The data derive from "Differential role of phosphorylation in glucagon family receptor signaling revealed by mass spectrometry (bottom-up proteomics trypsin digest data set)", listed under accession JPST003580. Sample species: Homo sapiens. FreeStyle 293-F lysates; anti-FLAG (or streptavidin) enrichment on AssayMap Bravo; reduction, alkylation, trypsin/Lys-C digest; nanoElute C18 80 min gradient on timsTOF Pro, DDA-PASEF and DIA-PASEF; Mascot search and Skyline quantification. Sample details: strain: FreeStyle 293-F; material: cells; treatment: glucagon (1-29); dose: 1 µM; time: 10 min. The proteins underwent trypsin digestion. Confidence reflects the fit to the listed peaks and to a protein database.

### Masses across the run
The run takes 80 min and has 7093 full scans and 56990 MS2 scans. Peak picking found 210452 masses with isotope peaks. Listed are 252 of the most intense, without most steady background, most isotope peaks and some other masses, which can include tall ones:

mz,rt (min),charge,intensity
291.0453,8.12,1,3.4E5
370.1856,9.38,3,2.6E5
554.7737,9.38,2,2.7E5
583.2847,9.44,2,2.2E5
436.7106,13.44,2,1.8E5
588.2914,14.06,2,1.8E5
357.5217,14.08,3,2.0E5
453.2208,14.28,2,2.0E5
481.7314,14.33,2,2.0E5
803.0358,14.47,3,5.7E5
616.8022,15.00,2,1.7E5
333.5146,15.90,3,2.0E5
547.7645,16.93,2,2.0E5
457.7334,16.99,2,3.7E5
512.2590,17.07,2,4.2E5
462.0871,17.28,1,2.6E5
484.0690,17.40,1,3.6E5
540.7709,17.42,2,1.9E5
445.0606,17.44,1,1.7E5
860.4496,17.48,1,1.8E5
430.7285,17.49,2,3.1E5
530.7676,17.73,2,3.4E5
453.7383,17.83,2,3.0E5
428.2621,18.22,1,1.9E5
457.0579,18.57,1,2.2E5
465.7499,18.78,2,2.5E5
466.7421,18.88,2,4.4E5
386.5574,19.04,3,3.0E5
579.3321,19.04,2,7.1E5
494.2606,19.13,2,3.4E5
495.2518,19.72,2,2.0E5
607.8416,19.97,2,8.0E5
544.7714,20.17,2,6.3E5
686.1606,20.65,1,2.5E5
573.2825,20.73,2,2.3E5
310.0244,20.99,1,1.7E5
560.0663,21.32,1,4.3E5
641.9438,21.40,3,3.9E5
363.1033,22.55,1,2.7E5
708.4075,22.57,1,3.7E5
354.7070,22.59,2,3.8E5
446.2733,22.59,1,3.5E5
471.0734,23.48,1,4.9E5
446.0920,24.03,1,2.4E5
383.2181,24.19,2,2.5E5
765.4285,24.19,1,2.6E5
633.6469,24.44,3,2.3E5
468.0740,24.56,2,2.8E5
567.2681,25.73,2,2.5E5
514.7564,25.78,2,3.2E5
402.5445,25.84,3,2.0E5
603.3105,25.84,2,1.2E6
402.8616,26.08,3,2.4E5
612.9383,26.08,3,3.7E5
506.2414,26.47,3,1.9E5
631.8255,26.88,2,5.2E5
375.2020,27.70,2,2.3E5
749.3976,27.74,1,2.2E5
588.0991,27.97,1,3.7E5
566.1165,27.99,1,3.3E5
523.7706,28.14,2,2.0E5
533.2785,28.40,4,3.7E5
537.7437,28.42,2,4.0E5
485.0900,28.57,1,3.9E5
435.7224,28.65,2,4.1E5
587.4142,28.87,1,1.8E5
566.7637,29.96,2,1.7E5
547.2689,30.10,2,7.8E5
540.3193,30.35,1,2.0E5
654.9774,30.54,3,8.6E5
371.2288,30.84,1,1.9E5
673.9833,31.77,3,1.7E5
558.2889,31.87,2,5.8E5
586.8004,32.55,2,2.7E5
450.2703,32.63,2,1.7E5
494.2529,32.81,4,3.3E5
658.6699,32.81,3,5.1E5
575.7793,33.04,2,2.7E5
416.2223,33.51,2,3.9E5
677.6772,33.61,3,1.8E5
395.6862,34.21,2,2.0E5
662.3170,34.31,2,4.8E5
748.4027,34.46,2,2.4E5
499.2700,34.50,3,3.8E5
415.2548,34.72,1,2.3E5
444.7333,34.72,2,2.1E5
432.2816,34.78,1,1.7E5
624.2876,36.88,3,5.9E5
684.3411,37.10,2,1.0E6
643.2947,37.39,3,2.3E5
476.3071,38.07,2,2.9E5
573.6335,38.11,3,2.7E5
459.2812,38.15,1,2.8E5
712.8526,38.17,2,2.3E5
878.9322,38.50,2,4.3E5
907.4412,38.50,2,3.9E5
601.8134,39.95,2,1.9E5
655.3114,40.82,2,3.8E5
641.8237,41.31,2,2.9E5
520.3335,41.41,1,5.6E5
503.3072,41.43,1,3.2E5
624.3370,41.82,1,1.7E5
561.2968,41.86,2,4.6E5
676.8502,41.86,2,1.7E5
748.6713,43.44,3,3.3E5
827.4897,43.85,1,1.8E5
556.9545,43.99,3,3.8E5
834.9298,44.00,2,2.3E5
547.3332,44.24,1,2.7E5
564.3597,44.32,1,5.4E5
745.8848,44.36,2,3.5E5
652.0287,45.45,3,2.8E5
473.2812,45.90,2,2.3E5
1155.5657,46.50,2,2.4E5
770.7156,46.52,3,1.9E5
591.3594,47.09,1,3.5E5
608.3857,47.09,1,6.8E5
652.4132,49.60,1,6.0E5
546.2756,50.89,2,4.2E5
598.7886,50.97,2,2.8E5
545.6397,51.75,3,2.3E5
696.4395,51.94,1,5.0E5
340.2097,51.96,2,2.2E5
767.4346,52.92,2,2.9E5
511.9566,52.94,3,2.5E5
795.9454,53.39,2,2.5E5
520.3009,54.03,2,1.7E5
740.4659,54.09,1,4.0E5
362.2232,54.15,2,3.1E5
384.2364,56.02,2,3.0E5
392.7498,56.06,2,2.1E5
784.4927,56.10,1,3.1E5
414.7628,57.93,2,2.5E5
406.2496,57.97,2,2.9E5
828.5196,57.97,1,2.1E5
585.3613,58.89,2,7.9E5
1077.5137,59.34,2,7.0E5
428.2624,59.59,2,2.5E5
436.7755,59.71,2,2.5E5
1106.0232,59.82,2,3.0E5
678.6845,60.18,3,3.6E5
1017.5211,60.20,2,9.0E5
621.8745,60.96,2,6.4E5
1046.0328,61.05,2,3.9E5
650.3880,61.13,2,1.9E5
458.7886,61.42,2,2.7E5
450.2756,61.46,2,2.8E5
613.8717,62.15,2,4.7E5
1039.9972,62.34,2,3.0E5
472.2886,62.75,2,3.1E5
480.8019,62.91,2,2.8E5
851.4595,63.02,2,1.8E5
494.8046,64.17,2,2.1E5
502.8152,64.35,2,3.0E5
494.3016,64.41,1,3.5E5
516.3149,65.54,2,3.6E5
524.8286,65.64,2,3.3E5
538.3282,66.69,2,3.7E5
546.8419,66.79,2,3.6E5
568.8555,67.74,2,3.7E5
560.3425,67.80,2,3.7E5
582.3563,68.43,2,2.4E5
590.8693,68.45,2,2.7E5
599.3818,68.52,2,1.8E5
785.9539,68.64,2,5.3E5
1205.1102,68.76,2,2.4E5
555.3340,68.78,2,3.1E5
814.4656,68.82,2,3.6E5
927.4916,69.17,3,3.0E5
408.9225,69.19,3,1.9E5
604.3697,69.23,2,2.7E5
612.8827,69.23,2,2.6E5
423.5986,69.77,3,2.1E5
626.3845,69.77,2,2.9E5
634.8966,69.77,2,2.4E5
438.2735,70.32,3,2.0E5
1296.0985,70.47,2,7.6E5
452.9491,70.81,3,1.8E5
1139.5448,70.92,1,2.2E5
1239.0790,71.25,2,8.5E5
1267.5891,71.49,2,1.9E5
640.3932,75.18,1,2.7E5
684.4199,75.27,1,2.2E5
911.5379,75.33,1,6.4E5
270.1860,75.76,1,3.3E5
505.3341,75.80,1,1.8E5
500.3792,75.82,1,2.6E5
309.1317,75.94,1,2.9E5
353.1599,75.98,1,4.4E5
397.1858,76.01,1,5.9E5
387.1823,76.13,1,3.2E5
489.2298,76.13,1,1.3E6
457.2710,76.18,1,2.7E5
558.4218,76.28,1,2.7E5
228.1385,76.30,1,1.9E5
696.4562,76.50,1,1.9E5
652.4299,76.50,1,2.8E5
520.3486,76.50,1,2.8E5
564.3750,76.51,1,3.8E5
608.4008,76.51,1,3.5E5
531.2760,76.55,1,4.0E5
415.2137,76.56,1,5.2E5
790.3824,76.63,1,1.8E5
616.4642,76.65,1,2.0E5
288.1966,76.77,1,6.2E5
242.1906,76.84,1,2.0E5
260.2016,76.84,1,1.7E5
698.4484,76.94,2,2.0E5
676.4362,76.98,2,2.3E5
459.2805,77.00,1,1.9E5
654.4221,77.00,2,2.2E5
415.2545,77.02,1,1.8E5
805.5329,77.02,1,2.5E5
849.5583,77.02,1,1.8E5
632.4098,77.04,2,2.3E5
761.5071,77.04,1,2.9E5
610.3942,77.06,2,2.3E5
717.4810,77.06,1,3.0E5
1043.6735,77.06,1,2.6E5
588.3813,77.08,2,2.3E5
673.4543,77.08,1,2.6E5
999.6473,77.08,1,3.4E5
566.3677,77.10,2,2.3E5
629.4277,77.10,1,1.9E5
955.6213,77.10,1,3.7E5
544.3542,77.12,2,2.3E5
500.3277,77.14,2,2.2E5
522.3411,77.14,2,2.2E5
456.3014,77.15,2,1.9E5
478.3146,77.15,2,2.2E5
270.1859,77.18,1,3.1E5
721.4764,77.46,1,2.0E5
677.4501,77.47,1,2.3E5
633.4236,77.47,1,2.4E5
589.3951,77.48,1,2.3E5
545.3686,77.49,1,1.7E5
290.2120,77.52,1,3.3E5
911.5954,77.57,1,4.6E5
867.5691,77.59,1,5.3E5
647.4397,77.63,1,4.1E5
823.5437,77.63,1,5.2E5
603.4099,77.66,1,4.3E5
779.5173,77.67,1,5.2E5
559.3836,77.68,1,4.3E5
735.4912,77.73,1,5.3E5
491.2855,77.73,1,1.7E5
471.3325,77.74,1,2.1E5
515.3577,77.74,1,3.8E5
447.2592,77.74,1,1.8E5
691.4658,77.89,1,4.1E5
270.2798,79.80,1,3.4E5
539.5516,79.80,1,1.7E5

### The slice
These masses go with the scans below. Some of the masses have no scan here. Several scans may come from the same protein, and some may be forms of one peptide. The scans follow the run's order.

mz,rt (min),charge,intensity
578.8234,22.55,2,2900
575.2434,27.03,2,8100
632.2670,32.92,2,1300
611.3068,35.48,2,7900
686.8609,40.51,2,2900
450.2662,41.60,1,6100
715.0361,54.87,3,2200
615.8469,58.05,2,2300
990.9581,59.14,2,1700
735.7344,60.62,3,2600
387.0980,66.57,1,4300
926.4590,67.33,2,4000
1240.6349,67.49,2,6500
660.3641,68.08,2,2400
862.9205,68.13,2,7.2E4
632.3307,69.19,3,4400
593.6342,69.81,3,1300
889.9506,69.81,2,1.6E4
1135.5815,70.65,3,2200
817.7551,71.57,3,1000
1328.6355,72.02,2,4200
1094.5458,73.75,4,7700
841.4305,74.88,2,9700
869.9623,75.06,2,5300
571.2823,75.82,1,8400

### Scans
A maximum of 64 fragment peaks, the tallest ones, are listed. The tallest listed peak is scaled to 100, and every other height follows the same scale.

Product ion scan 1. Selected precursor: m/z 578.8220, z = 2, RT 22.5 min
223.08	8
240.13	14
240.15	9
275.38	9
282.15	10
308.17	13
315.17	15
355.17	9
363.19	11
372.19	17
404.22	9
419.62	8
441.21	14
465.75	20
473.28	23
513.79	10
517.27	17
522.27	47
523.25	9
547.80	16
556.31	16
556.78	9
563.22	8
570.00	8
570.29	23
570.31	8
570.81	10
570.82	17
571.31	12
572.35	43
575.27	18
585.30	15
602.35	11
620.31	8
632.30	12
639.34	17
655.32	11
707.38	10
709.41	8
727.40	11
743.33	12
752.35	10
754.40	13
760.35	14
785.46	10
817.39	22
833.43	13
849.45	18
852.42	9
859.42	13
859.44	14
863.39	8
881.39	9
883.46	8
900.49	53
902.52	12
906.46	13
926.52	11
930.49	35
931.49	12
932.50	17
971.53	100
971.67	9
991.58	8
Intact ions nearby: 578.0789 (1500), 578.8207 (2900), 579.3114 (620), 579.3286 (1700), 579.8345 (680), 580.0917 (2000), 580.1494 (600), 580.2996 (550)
Candidate sequences:
  [Carbamidomethyl]-KADNVVNIAR - 85%
Source protein: Nuclear pore complex protein Nup205 (NUP205, Q92621)
Explained peaks:
  240.13 b2-NH3
  355.17 b3-NH3
  372.19 b3
  473.28 y4
  570.31 p-NH3²⁺
  570.81 p-NH3²⁺ M+1
  571.31 p-NH3²⁺ M+2
  572.35 y5
  585.30 b5
  785.46 y7
  883.46 y8-NH3
  900.49 y8
  971.53 y9

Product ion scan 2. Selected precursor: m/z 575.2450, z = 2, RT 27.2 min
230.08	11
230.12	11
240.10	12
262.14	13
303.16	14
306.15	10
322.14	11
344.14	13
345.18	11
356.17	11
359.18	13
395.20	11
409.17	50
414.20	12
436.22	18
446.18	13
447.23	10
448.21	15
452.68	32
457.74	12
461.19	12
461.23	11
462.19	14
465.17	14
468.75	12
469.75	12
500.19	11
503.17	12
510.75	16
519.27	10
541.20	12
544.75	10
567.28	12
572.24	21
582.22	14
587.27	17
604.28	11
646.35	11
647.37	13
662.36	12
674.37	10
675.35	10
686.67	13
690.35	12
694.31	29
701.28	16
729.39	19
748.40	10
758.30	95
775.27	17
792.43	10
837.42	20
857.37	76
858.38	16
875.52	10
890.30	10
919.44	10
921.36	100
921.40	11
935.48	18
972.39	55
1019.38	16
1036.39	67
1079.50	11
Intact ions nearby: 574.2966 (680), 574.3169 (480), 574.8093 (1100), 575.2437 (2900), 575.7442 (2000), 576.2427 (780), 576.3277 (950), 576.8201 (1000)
Candidate sequences:
  IDYGEYM[Oxidation]DK - 99%
Source protein: Single-stranded DNA-binding protein, mitochondrial (SSBP1, Q04837)
Explained peaks:
  262.14 y2
  345.18 y3-CH4SO
  409.17 y3
  452.68 y7-NH3²⁺
  461.19 y7²⁺
  572.24 y4
  701.28 y5
  758.30 y6
  857.37 y7-CH4SO
  921.36 y7
  1036.39 y8

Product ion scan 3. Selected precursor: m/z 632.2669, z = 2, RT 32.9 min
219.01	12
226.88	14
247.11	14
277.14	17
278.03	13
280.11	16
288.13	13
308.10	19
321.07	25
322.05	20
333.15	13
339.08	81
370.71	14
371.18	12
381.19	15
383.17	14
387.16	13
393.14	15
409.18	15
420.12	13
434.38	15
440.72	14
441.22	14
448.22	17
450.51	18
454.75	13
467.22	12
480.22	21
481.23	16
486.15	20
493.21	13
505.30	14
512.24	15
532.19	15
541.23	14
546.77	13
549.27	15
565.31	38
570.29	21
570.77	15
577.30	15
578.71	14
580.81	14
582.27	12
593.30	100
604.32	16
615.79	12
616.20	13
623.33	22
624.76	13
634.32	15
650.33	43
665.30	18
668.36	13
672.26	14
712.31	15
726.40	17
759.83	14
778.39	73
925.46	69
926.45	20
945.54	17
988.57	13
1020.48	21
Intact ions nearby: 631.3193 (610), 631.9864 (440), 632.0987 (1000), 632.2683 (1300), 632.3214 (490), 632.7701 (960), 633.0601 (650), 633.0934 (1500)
Candidate sequences:
  AAHEALGQFC[Carbamidomethyl]C[Carbamidomethyl] - 99%
Source protein: Importin-4 (IPO4, Q8TEX9)
Explained peaks:
  339.08 y2
  409.18 b4
  480.22 b5
  486.15 y3
  565.31 a6
  593.30 b6
  650.33 b7
  778.39 b8
  925.46 b9

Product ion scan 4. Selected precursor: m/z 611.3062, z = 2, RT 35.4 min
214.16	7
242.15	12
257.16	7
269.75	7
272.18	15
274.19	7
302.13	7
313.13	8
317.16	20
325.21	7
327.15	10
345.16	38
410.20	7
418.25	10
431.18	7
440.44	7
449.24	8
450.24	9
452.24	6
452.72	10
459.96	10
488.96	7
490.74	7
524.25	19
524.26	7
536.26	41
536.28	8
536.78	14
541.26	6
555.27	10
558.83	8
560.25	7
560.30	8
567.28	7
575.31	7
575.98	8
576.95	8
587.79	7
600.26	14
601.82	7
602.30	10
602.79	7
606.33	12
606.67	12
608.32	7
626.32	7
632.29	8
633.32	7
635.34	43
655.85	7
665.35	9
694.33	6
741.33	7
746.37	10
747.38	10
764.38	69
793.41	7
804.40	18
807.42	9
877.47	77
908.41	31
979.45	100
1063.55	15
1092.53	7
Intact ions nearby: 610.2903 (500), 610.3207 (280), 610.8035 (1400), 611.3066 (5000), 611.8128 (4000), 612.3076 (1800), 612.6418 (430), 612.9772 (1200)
Candidate sequences:
  [Carbamidomethyl]-TWIEVSGSSAK - 85%
Source protein: Protein transport protein Sec61 subunit alpha isoform 1 (SEC61A1, P61619) (or a close relative)
Explained peaks:
  317.16 a2
  327.15 b2-H2O
  345.16 b2
  449.24 y5
  536.26 y6
  602.30 p-H2O²⁺
  602.79 p-NH3²⁺
  635.34 y7
  746.37 y8-H2O
  764.38 y8
  877.47 y9
  1063.55 y10

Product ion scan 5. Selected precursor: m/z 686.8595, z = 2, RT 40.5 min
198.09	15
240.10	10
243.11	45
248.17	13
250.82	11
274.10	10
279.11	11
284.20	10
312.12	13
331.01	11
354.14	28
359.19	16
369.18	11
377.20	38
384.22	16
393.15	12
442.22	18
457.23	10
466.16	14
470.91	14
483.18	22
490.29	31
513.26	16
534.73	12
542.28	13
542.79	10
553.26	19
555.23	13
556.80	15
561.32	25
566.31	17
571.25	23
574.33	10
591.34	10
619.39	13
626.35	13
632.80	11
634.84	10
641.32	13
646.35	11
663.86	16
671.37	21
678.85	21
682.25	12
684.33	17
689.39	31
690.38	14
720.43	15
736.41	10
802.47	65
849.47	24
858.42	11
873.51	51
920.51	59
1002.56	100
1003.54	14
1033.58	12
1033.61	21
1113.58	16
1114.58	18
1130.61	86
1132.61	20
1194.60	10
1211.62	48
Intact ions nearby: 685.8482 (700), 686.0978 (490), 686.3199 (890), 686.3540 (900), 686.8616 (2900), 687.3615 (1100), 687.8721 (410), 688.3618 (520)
Candidate sequences:
  [Carbamidomethyl]-NAQEALQAIETK - 55%
Source protein: Exportin-T (XPOT, O43592), if the peptide is right
Explained peaks:
  243.11 b2
  354.14 b3-NH3
  359.19 y3-H2O
  377.20 y3
  384.22 int ALQA
  483.18 b4-NH3
  490.29 y4
  556.80 y10-H2O²⁺
  561.32 y5
  571.25 b5
  671.37 y6-H2O
  684.33 b6
  689.39 y6
  802.47 y7
  873.51 y8
  1002.56 y9
  1113.58 y10-NH3
  1114.58 y10-NH3 M+1
  1130.61 y10

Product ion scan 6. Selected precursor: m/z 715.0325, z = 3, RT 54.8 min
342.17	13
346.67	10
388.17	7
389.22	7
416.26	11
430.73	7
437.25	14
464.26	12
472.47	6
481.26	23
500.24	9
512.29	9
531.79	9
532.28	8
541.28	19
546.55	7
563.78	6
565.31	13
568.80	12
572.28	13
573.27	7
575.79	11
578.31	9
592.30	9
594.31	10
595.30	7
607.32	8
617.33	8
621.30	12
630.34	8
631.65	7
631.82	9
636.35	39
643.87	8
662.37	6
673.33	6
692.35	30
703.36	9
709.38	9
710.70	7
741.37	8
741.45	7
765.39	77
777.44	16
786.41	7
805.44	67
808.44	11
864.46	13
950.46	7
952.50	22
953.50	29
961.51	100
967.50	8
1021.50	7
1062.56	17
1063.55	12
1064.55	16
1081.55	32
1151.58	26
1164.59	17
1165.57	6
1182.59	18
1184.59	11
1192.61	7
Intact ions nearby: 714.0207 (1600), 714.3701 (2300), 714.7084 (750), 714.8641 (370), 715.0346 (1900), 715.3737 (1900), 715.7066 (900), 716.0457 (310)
Candidate sequences:
  NAVH[Carbamidomethyl]VNLFETPVEAQYVR - 30%
  [Carbamidomethyl]-NAVHVNLFETPVEAQYVR - 25%
Source protein: Lactadherin (MFGE8, Q08431), if the peptide is right
Explained peaks, assuming the first:
  346.67 b6²⁺
  437.25 y3
  464.26 int AVH[Carbamidomethyl]V
  481.26 y8²⁺
  531.79 y9²⁺
  532.28 b9-H2O²⁺
  541.28 b9²⁺
  565.31 y4
  578.31 b5
  631.82 b11-NH3²⁺
  636.35 y5
  692.35 b6
  765.39 y6
  777.44 a7
  805.44 b7
  864.46 y7
  952.50 b8
  961.51 y8
  1062.56 y9
  1081.55 b9
  1164.59 b10-H2O
  1165.57 b10-NH3
  1182.59 b10

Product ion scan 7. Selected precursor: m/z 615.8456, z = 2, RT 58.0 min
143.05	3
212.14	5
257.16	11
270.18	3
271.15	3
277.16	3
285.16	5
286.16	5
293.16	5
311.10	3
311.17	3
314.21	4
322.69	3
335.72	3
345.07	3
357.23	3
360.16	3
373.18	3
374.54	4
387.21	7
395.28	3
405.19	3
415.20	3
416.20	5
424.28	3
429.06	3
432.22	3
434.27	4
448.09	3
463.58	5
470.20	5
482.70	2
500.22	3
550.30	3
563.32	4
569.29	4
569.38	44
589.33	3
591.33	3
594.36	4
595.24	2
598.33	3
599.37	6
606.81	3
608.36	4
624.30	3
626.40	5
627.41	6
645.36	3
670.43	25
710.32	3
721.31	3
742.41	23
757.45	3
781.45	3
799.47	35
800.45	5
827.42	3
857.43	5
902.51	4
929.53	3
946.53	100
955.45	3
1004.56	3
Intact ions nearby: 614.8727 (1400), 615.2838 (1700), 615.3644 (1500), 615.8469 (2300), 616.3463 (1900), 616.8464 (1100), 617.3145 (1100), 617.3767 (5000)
Candidate sequences:
  [Carbamidomethyl]-NLFETPILAR - 35%
Source protein: Lactadherin (MFGE8, Q08431), if the peptide is right
Explained peaks:
  257.16 a2
  285.16 b2
  335.72 y6²⁺
  415.20 b3-NH3
  432.22 b3
  569.38 y5
  670.43 y6
  781.45 y7-H2O
  799.47 y7
  946.53 y8

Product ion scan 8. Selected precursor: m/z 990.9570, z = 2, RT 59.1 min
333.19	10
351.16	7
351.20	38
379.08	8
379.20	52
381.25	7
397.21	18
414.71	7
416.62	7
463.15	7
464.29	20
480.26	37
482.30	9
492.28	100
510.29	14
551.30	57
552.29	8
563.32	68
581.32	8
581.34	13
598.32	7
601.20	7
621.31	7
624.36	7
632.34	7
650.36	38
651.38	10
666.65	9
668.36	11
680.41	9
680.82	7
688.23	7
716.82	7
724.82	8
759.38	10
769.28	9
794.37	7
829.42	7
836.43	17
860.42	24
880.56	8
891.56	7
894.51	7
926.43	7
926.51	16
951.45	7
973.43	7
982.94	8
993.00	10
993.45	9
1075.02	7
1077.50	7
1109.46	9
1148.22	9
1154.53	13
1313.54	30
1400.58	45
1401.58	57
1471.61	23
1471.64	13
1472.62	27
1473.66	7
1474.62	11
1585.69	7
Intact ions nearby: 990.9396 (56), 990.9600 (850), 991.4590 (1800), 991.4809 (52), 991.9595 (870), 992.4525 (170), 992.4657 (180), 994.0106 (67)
Candidate sequences:
  EPGLLASC[Carbamidomethyl]SDDGEVAFWK - 99%
Source protein: Probable cytosolic iron-sulfur protein assembly protein CIAO1 (CIAO1, O76071)
Explained peaks:
  333.19 y2
  379.20 b4-H2O
  381.25 int PGLL
  397.21 b4
  480.26 y3
  492.28 b5-H2O
  510.29 b5
  551.30 y4
  563.32 b6-H2O
  581.32 b6
  650.36 y5
  668.36 b7
  836.43 y7
  926.43 y17²⁺
  951.45 y8
  1313.54 y11
  1400.58 y12
  1401.58 y12 M+1
  1471.61 y13
  1472.62 y13 M+1

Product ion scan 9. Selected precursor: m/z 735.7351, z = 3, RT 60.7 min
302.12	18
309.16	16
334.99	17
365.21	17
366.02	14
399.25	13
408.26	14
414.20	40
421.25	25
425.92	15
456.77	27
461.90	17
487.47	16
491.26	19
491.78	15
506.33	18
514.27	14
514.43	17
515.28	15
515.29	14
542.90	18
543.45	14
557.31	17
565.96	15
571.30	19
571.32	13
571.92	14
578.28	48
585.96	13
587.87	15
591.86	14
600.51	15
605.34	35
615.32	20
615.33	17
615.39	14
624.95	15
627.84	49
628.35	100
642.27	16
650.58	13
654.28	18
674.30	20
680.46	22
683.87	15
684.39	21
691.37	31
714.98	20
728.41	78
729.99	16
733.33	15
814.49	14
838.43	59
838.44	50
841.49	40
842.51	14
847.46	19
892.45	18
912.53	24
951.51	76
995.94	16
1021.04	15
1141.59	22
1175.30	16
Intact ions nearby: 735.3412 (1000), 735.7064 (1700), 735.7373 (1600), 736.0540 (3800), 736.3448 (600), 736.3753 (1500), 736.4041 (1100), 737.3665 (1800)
Candidate sequences:
  [Carbamidomethyl]-RQATTIIADNIIFLSDQTK - 50%
Source protein: Single-stranded DNA-binding protein, mitochondrial (SSBP1, Q04837), if the peptide is right
Explained peaks:
  414.20 int IADN
  421.25 b7²⁺
  456.77 b8²⁺
  514.27 b4
  571.30 b10²⁺
  578.28 y5
  615.32 b5
  627.84 b11²⁺
  684.39 b12²⁺
  691.37 y6
  728.41 b6
  838.43 y7
  841.49 b7
  912.53 b8
  951.51 y8
  1021.04 b18-H2O²⁺
  1141.59 b10

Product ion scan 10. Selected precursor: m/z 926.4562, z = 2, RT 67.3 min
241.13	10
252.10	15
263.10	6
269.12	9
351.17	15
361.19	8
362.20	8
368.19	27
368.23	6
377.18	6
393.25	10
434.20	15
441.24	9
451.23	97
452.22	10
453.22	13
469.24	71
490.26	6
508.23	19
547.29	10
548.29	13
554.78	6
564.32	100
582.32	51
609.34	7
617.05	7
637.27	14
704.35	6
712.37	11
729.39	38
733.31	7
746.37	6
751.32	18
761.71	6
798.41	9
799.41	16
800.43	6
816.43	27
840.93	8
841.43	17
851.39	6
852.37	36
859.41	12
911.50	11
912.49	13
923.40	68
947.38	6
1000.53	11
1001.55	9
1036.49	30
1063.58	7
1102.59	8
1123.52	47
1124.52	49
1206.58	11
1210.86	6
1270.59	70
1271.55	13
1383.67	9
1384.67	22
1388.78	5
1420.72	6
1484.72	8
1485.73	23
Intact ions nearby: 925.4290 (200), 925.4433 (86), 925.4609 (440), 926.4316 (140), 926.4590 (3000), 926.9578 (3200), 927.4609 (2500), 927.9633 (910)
Candidate sequences:
  [Carbamidomethyl]-NPVTIFSLATNEM[Oxidation]WR - 85%
Source protein: Single-stranded DNA-binding protein, mitochondrial (SSBP1, Q04837)
Explained peaks:
  241.13 a2
  252.10 b2-NH3
  269.12 b2
  351.17 b3-NH3
  361.19 y2
  368.19 b3
  451.23 b4-H2O
  452.22 b4-NH3
  469.24 b4
  508.23 y3
  564.32 b5-H2O
  582.32 b5
  637.27 y4
  712.37 b6-NH3
  729.39 b6
  733.31 y5-H2O
  751.32 y5
  798.41 b7-H2O
  816.43 b7
  840.93 y14²⁺
  852.37 y6
  859.41 y7-CH4SO
  911.50 b8-H2O
  912.49 b8-NH3
  923.40 y7
  1000.53 b9
  1036.49 y8
  1123.52 y9
  1124.52 y9 M+1
  1270.59 y10
  1383.67 y11
  1420.72 y12-CH4SO
  1484.72 y12

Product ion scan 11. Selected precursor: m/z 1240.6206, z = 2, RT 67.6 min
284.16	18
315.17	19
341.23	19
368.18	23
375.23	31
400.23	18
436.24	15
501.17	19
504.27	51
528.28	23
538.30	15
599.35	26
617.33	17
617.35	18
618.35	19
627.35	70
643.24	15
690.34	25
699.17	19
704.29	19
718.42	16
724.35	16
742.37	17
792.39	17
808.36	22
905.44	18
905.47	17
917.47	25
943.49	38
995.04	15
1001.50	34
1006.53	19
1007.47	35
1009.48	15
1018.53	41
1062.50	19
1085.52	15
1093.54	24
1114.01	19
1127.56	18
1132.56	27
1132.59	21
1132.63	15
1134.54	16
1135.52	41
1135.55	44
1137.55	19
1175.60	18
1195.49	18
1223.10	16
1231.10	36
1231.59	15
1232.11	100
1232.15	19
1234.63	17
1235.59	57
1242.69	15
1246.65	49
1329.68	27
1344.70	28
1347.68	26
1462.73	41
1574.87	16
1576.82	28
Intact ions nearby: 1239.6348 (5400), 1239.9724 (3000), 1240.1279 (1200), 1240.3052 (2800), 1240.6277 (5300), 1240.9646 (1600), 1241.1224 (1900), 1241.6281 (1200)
Candidate sequences:
  AGVLSQADYLN[Deamidated]LVQC[Carbamidomethyl]ETLEDLK - 70%
  AGVLSQADYLNLVQ[Deamidated]C[Carbamidomethyl]ETLEDLK - 15%
  AGVLSQADYLNLVQC[Carbamidomethyl]ETLEDLK isolated at M+1 - 5%
Source protein: V-type proton ATPase subunit d 1 (ATP6V0D1, P61421)
Explained peaks, assuming the first:
  375.23 y3
  504.27 y4
  538.30 b6-H2O
  599.35 y5-H2O
  617.35 y5
  627.35 b7
  724.35 b8-H2O
  742.37 b8
  905.44 b9
  1001.50 b10-NH3
  1007.47 y8
  1018.53 b10
  1135.52 y9
  1231.59 p-H2O²⁺
  1232.11 p-NH3²⁺
  1246.65 b12
  1329.68 y11-H2O
  1347.68 y11
  1462.73 y12

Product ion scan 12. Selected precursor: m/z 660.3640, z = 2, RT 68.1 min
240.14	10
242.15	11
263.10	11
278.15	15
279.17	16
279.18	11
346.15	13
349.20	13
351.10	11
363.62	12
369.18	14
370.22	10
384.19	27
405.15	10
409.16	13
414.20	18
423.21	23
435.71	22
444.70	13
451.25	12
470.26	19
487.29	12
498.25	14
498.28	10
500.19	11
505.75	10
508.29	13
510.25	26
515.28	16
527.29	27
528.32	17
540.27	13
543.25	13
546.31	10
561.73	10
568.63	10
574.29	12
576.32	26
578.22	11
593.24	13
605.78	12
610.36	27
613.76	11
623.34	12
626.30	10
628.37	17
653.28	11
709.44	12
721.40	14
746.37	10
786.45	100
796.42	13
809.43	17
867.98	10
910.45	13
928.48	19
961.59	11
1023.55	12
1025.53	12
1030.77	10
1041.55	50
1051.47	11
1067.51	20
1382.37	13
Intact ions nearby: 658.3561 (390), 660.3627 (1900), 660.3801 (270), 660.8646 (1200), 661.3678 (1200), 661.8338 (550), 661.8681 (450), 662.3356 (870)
Candidate sequences:
  QATTIIADNIIF - 80%
Source protein: Single-stranded DNA-binding protein, mitochondrial (SSBP1, Q04837), if the peptide is right
Explained peaks:
  279.17 y2
  384.19 b4-H2O
  414.20 int IADN
  487.29 a5
  498.25 b5-NH3
  515.28 b5
  610.36 b6-H2O
  628.37 b6
  796.42 b8-H2O
  928.48 b9
  1023.55 b10-H2O
  1041.55 b10

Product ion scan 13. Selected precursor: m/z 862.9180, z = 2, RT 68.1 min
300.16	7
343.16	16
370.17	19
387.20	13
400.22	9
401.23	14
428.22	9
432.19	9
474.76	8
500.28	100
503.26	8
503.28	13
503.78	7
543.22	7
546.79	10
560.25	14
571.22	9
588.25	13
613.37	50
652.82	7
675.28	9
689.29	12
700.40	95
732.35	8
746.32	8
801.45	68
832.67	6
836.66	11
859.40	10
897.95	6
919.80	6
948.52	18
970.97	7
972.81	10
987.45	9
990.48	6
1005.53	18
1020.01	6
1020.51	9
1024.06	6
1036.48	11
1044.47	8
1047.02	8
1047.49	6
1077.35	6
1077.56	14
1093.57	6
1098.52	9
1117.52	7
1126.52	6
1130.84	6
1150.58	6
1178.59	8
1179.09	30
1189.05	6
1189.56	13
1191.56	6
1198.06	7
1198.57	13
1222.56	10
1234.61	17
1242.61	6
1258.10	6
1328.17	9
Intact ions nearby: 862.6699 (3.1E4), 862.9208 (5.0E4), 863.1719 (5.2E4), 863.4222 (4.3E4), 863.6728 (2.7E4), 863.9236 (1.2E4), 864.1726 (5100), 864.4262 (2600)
Candidate sequences:
  EFLIWTMDIASNER - 60%
Source protein: tRNA (32-2'-O)-methyltransferase regulator THADA (THADA, Q6YHU6), if the peptide is right
Explained peaks:
  503.28 b4
  1036.48 b8
  1222.56 y10

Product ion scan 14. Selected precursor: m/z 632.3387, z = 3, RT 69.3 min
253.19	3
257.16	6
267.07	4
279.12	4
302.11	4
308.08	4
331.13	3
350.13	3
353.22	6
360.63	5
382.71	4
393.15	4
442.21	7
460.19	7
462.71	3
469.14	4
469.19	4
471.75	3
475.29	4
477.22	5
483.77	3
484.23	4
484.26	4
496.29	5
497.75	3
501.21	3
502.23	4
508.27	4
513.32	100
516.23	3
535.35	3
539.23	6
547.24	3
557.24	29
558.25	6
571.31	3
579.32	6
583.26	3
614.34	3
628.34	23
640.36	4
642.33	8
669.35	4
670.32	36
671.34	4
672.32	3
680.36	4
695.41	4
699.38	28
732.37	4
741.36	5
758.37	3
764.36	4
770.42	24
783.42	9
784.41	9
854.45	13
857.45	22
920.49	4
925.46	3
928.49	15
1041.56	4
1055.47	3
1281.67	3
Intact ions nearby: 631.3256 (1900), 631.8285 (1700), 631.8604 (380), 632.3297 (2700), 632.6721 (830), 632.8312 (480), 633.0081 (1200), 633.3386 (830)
Candidate sequences:
  ALPALC[Carbamidomethyl]DLLASAADPQIR - 99%
Source protein: Importin-4 (IPO4, Q8TEX9)
Explained peaks:
  257.16 y4²⁺
  353.22 b4
  442.21 int PALC[Carbamidomethyl]
  496.29 y4-NH3
  502.23 int LC[Carbamidomethyl]DL
  513.32 y4
  557.24 int PALC[Carbamidomethyl]D
  628.34 y5
  670.32 int PALC[Carbamidomethyl]DL
  699.38 y6
  741.36 b7
  770.42 y7
  854.45 b8
  857.45 y8
  928.49 y9
  1041.56 y10

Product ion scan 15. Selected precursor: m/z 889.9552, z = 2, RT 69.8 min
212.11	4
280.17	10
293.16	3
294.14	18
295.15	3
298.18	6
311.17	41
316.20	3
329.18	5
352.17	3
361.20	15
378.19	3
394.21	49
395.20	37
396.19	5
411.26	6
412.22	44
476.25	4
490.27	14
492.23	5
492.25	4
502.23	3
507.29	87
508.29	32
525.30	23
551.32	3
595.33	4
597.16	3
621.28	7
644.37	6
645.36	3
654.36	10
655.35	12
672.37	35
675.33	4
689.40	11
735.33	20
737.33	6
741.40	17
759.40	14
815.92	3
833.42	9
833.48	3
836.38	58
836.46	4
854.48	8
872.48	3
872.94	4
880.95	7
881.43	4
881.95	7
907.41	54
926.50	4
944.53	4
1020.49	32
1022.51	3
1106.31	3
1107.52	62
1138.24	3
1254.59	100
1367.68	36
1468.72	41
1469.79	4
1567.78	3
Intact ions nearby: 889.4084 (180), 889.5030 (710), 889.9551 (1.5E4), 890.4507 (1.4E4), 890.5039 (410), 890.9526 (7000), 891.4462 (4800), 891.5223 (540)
Candidate sequences:
  NPVTIFSLATNEMWR - 99%
Source protein: Single-stranded DNA-binding protein, mitochondrial (SSBP1, Q04837)
Explained peaks:
  212.11 b2
  293.16 b3-H2O
  294.14 b3-NH3
  311.17 b3
  361.20 y2
  394.21 b4-H2O
  411.26 int PVTI
  412.22 b4
  492.23 y3
  507.29 b5-H2O
  525.30 b5
  621.28 y4
  645.36 int PVTIFS
  654.36 b6-H2O
  655.35 b6-NH3
  672.37 b6
  675.33 y11-H2O²⁺
  735.33 y5
  741.40 b7-H2O
  759.40 b7
  836.38 y6
  854.48 b8-H2O
  872.48 b8
  880.95 p-H2O²⁺
  881.43 p-NH3²⁺
  907.41 y7
  926.50 b9-NH3
  1020.49 y8
  1107.52 y9
  1254.59 y10
  1367.68 y11
  1468.72 y12
  1567.78 y13

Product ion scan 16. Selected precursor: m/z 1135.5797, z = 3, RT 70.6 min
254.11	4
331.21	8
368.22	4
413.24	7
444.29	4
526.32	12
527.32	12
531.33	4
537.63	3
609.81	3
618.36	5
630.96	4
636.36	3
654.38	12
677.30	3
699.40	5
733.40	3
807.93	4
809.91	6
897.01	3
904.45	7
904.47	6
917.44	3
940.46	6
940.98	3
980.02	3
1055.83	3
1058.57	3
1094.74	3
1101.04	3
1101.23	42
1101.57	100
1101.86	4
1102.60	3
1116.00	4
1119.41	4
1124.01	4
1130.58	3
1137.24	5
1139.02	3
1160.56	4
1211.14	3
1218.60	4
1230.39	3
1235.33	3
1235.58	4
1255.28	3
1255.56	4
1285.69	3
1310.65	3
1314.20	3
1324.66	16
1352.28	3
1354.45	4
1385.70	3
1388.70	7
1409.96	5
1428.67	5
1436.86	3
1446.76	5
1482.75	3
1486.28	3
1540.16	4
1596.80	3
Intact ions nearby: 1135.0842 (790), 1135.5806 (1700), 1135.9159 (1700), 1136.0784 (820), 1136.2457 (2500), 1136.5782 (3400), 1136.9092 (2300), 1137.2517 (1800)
Candidate sequences:
  ILASWTN[Deamidated]SAIQVLESSSPSLTDSLNGNSSIVGR - 30%
  ILASWTNSAIQVLESSSPSLTDSLNGN[Deamidated]SSIVGR - 10%
  ILASWTNSAIQVLESSSPSLTDSLN[Deamidated]GNSSIVGR - 10%
Source protein: tRNA (32-2'-O)-methyltransferase regulator THADA (THADA, Q6YHU6), if the peptide is right
Explained peaks, assuming the first:
  331.21 y3
  444.29 y4
  531.33 y5
  609.81 y12²⁺
  618.36 y6
  1058.57 b10
  1101.04 y22-H2O²⁺
  1101.57 y22-NH3²⁺
  1218.60 y12
  1285.69 b12
  1596.80 b15-H2O

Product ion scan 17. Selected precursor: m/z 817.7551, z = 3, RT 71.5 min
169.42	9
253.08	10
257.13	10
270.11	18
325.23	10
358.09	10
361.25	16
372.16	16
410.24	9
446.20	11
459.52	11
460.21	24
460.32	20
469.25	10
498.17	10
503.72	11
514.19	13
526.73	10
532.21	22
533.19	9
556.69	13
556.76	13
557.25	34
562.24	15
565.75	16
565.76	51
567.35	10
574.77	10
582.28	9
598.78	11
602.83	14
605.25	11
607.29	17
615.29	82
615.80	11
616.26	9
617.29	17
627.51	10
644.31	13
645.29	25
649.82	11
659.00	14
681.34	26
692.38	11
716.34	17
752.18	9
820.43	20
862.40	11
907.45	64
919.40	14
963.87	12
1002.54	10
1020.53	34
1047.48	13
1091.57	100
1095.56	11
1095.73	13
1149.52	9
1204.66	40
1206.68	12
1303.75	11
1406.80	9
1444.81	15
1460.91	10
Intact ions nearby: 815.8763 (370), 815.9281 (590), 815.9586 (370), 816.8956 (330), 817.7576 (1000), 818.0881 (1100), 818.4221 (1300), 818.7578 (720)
Candidate sequences:
  [Carbamidomethyl]-QTFDLADAQTVLALSEC[Carbamidomethyl]AVTLK - 30%
  QTFD[Carbamidomethyl]LADAQTVLALSEC[Carbamidomethyl]AVTLK - 10%
Source protein: Exportin-T (XPOT, O43592), if the peptide is right
Explained peaks, assuming the first:
  270.11 b2-NH3
  361.25 y3
  460.32 y4
  532.21 b4-NH3
  602.83 y11²⁺
  644.31 b5-H2O
  645.29 b5-NH3
  716.34 b6-NH3
  820.43 y7
  907.45 y8
  919.40 b8
  1002.54 y9-H2O
  1020.53 y9
  1047.48 b9
  1091.57 y10
  1204.66 y11
  1303.75 y12

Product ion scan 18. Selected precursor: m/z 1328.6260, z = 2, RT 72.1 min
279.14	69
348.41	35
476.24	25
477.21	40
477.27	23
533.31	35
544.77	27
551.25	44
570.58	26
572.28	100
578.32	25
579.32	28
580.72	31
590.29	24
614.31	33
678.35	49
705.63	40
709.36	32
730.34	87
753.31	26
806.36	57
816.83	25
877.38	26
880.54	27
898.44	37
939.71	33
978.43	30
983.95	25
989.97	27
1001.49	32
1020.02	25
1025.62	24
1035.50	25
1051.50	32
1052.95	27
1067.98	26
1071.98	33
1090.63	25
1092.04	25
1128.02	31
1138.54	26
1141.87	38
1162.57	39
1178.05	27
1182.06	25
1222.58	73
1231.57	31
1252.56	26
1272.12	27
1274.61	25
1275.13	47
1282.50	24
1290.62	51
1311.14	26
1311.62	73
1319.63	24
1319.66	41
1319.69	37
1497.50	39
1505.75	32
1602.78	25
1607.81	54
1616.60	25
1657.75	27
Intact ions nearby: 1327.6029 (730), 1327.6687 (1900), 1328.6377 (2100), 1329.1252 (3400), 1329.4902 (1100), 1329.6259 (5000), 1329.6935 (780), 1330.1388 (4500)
Candidate sequences: not identified

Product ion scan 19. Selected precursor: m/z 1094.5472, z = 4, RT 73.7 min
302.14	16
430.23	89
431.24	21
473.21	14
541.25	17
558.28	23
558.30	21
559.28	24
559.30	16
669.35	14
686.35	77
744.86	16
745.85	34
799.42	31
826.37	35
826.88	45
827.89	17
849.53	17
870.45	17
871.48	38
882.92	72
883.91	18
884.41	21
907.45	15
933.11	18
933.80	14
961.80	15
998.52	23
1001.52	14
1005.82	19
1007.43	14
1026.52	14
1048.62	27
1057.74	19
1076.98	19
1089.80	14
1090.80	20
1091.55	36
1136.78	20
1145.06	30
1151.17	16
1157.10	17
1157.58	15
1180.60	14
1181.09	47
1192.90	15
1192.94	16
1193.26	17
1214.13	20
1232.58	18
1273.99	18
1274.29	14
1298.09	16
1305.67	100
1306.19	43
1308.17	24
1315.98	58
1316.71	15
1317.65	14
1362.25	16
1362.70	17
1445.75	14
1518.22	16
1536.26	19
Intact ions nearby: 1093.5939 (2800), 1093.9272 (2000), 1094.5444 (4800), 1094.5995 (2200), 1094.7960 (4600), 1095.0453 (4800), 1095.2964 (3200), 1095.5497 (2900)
Candidate sequences:
  RGPEC[Carbamidomethyl]VQYLQQEYLPSLQVAPEIIQEFC[Carbamidomethyl]QALQQPDAK isolated at M+1 - 80%
Source protein: Exportin-T (XPOT, O43592), if the peptide is right
Explained peaks:
  430.23 y4
  558.28 y5
  559.28 y5 M+1
  686.35 y6
  799.42 y7
  826.37 b13²⁺
  826.88 b13²⁺ M+1
  870.45 y8
  882.92 b14²⁺
  998.52 y9
  1089.80 p-H2O⁴⁺
  1145.06 b19²⁺
  1157.10 y20²⁺
  1180.60 b20²⁺
  1305.67 y23²⁺

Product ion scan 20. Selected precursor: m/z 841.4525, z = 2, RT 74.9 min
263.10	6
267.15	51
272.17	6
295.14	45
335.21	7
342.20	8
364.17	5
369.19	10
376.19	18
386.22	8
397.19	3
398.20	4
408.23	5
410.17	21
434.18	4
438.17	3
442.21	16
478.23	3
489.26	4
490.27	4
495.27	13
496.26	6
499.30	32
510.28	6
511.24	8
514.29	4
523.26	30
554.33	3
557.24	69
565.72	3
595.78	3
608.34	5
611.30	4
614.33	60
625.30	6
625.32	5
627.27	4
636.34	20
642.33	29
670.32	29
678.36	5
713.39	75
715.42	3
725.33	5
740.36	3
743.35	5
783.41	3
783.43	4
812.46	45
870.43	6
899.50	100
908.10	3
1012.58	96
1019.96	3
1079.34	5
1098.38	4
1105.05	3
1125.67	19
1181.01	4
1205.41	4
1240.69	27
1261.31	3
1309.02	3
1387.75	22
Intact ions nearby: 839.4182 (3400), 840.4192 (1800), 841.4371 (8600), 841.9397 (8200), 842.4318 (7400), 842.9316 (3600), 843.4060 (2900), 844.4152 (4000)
Candidate sequences:
  FFFDILSVVDLNPR - 99%
Source protein: Exportin-T (XPOT, O43592)
Explained peaks:
  263.10 int FD
  267.15 a2
  272.17 y2
  295.14 b2
  342.20 int DIL
  369.19 y3-NH3
  376.19 int FDI
  386.22 y3
  410.17 int FFD
  442.21 b3
  499.30 y4
  523.26 int FFDI
  554.33 y10-H2O²⁺
  557.24 b4
  614.33 y5
  642.33 a5
  670.32 b5
  713.39 y6
  783.41 b6
  812.46 y7
  899.50 y8
  1012.58 y9
  1125.67 y10
  1240.69 y11
  1387.75 y12

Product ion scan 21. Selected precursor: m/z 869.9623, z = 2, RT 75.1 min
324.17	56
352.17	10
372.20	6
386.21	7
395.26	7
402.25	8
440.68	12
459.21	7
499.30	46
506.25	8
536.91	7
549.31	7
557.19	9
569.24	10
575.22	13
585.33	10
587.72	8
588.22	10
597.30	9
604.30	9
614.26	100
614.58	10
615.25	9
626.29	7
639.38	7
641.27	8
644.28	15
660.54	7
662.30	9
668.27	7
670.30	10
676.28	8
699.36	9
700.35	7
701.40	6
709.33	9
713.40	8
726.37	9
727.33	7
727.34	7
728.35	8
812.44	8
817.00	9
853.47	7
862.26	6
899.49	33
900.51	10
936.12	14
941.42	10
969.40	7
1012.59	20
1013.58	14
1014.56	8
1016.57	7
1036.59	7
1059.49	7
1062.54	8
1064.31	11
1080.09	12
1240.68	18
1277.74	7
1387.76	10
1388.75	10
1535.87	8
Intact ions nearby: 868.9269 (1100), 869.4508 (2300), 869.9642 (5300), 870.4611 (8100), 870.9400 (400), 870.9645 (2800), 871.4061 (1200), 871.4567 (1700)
Relative to scan 20, the neutral mass is about 57.02 Da heavier. The peaks in common include that scan's y3, y4, y6, y8, y9, y11 and y12. Moved by the same mass: that scan's b2 to 352.17, b4 to 614.26, b5 to 727.34.
Candidate sequences:
  [Carbamidomethyl]-FFFDILSVVDLNPR - 75%
Source protein: Exportin-T (XPOT, O43592), if the peptide is right
Explained peaks:
  324.17 a2
  352.17 b2
  386.21 y3
  499.30 y4
  597.30 y5-NH3
  614.26 b4
  699.36 a5
  709.33 b5-H2O
  713.40 y6
  727.34 b5
  899.49 y8
  1012.59 y9
  1240.68 y11
  1387.76 y12
  1388.75 y12 M+1

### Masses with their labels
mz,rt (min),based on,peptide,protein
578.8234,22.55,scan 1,[Carbamidomethyl]-KADNVVNIAR,NUP205
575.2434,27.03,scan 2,IDYGEYM[Oxidation]DK,SSBP1
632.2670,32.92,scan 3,AAHEALGQFC[Carbamidomethyl]C[Carbamidomethyl],IPO4
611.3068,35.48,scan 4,[Carbamidomethyl]-TWIEVSGSSAK,SEC61A1 (or a close relative)
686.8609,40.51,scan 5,[Carbamidomethyl]-NAQEALQAIETK (uncertain),"XPOT, if the peptide is right"
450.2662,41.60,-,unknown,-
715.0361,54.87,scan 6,NAVH[Carbamidomethyl]VNLFETPVEAQYVR (only a guess),"MFGE8, if the peptide is right"
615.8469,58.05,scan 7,[Carbamidomethyl]-NLFETPILAR (only a guess),"MFGE8, if the peptide is right"
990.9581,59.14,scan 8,EPGLLASC[Carbamidomethyl]SDDGEVAFWK,CIAO1
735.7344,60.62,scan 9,[Carbamidomethyl]-RQATTIIADNIIFLSDQTK (uncertain),"SSBP1, if the peptide is right"
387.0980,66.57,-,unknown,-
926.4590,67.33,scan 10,[Carbamidomethyl]-NPVTIFSLATNEM[Oxidation]WR,SSBP1
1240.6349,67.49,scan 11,AGVLSQADYLN[Deamidated]LVQC[Carbamidomethyl]ETLEDLK (modification uncertain),ATP6V0D1
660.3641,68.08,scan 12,QATTIIADNIIF (uncertain),"SSBP1, if the peptide is right"
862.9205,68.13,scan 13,EFLIWTMDIASNER (uncertain),"THADA, if the peptide is right"
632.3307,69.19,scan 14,ALPALC[Carbamidomethyl]DLLASAADPQIR,IPO4
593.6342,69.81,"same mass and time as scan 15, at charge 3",NPVTIFSLATNEMWR,SSBP1
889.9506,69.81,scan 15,NPVTIFSLATNEMWR,SSBP1
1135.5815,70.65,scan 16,ILASWTN[Deamidated]SAIQVLESSSPSLTDSLNGNSSIVGR (only a guess),"THADA, if the peptide is right"
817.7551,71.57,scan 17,[Carbamidomethyl]-QTFDLADAQTVLALSEC[Carbamidomethyl]AVTLK (only a guess),"XPOT, if the peptide is right"
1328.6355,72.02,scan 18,unknown,-
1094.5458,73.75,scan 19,RGPEC[Carbamidomethyl]VQYLQQEYLPSLQVAPEIIQEFC[Carbamidomethyl]QALQQPDAK isolated at M+1 (uncertain),"XPOT, if the peptide is right"
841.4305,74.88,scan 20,FFFDILSVVDLNPR,XPOT
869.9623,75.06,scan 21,[Carbamidomethyl]-FFFDILSVVDLNPR (uncertain),"XPOT, if the peptide is right"
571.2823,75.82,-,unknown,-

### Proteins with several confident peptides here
- Scans 2, 10 and 15: 2 peptides of Single-stranded DNA-binding protein, mitochondrial (SSBP1, Q04837). These scans cover residues 52-66 and 114-122 of its 148 residues. Scans 9 and 12 may belong here too.
- Scans 3 and 14: 2 peptides of Importin-4 (IPO4, Q8TEX9). These scans cover residues 37-54 and 716-726 of its 1081 residues.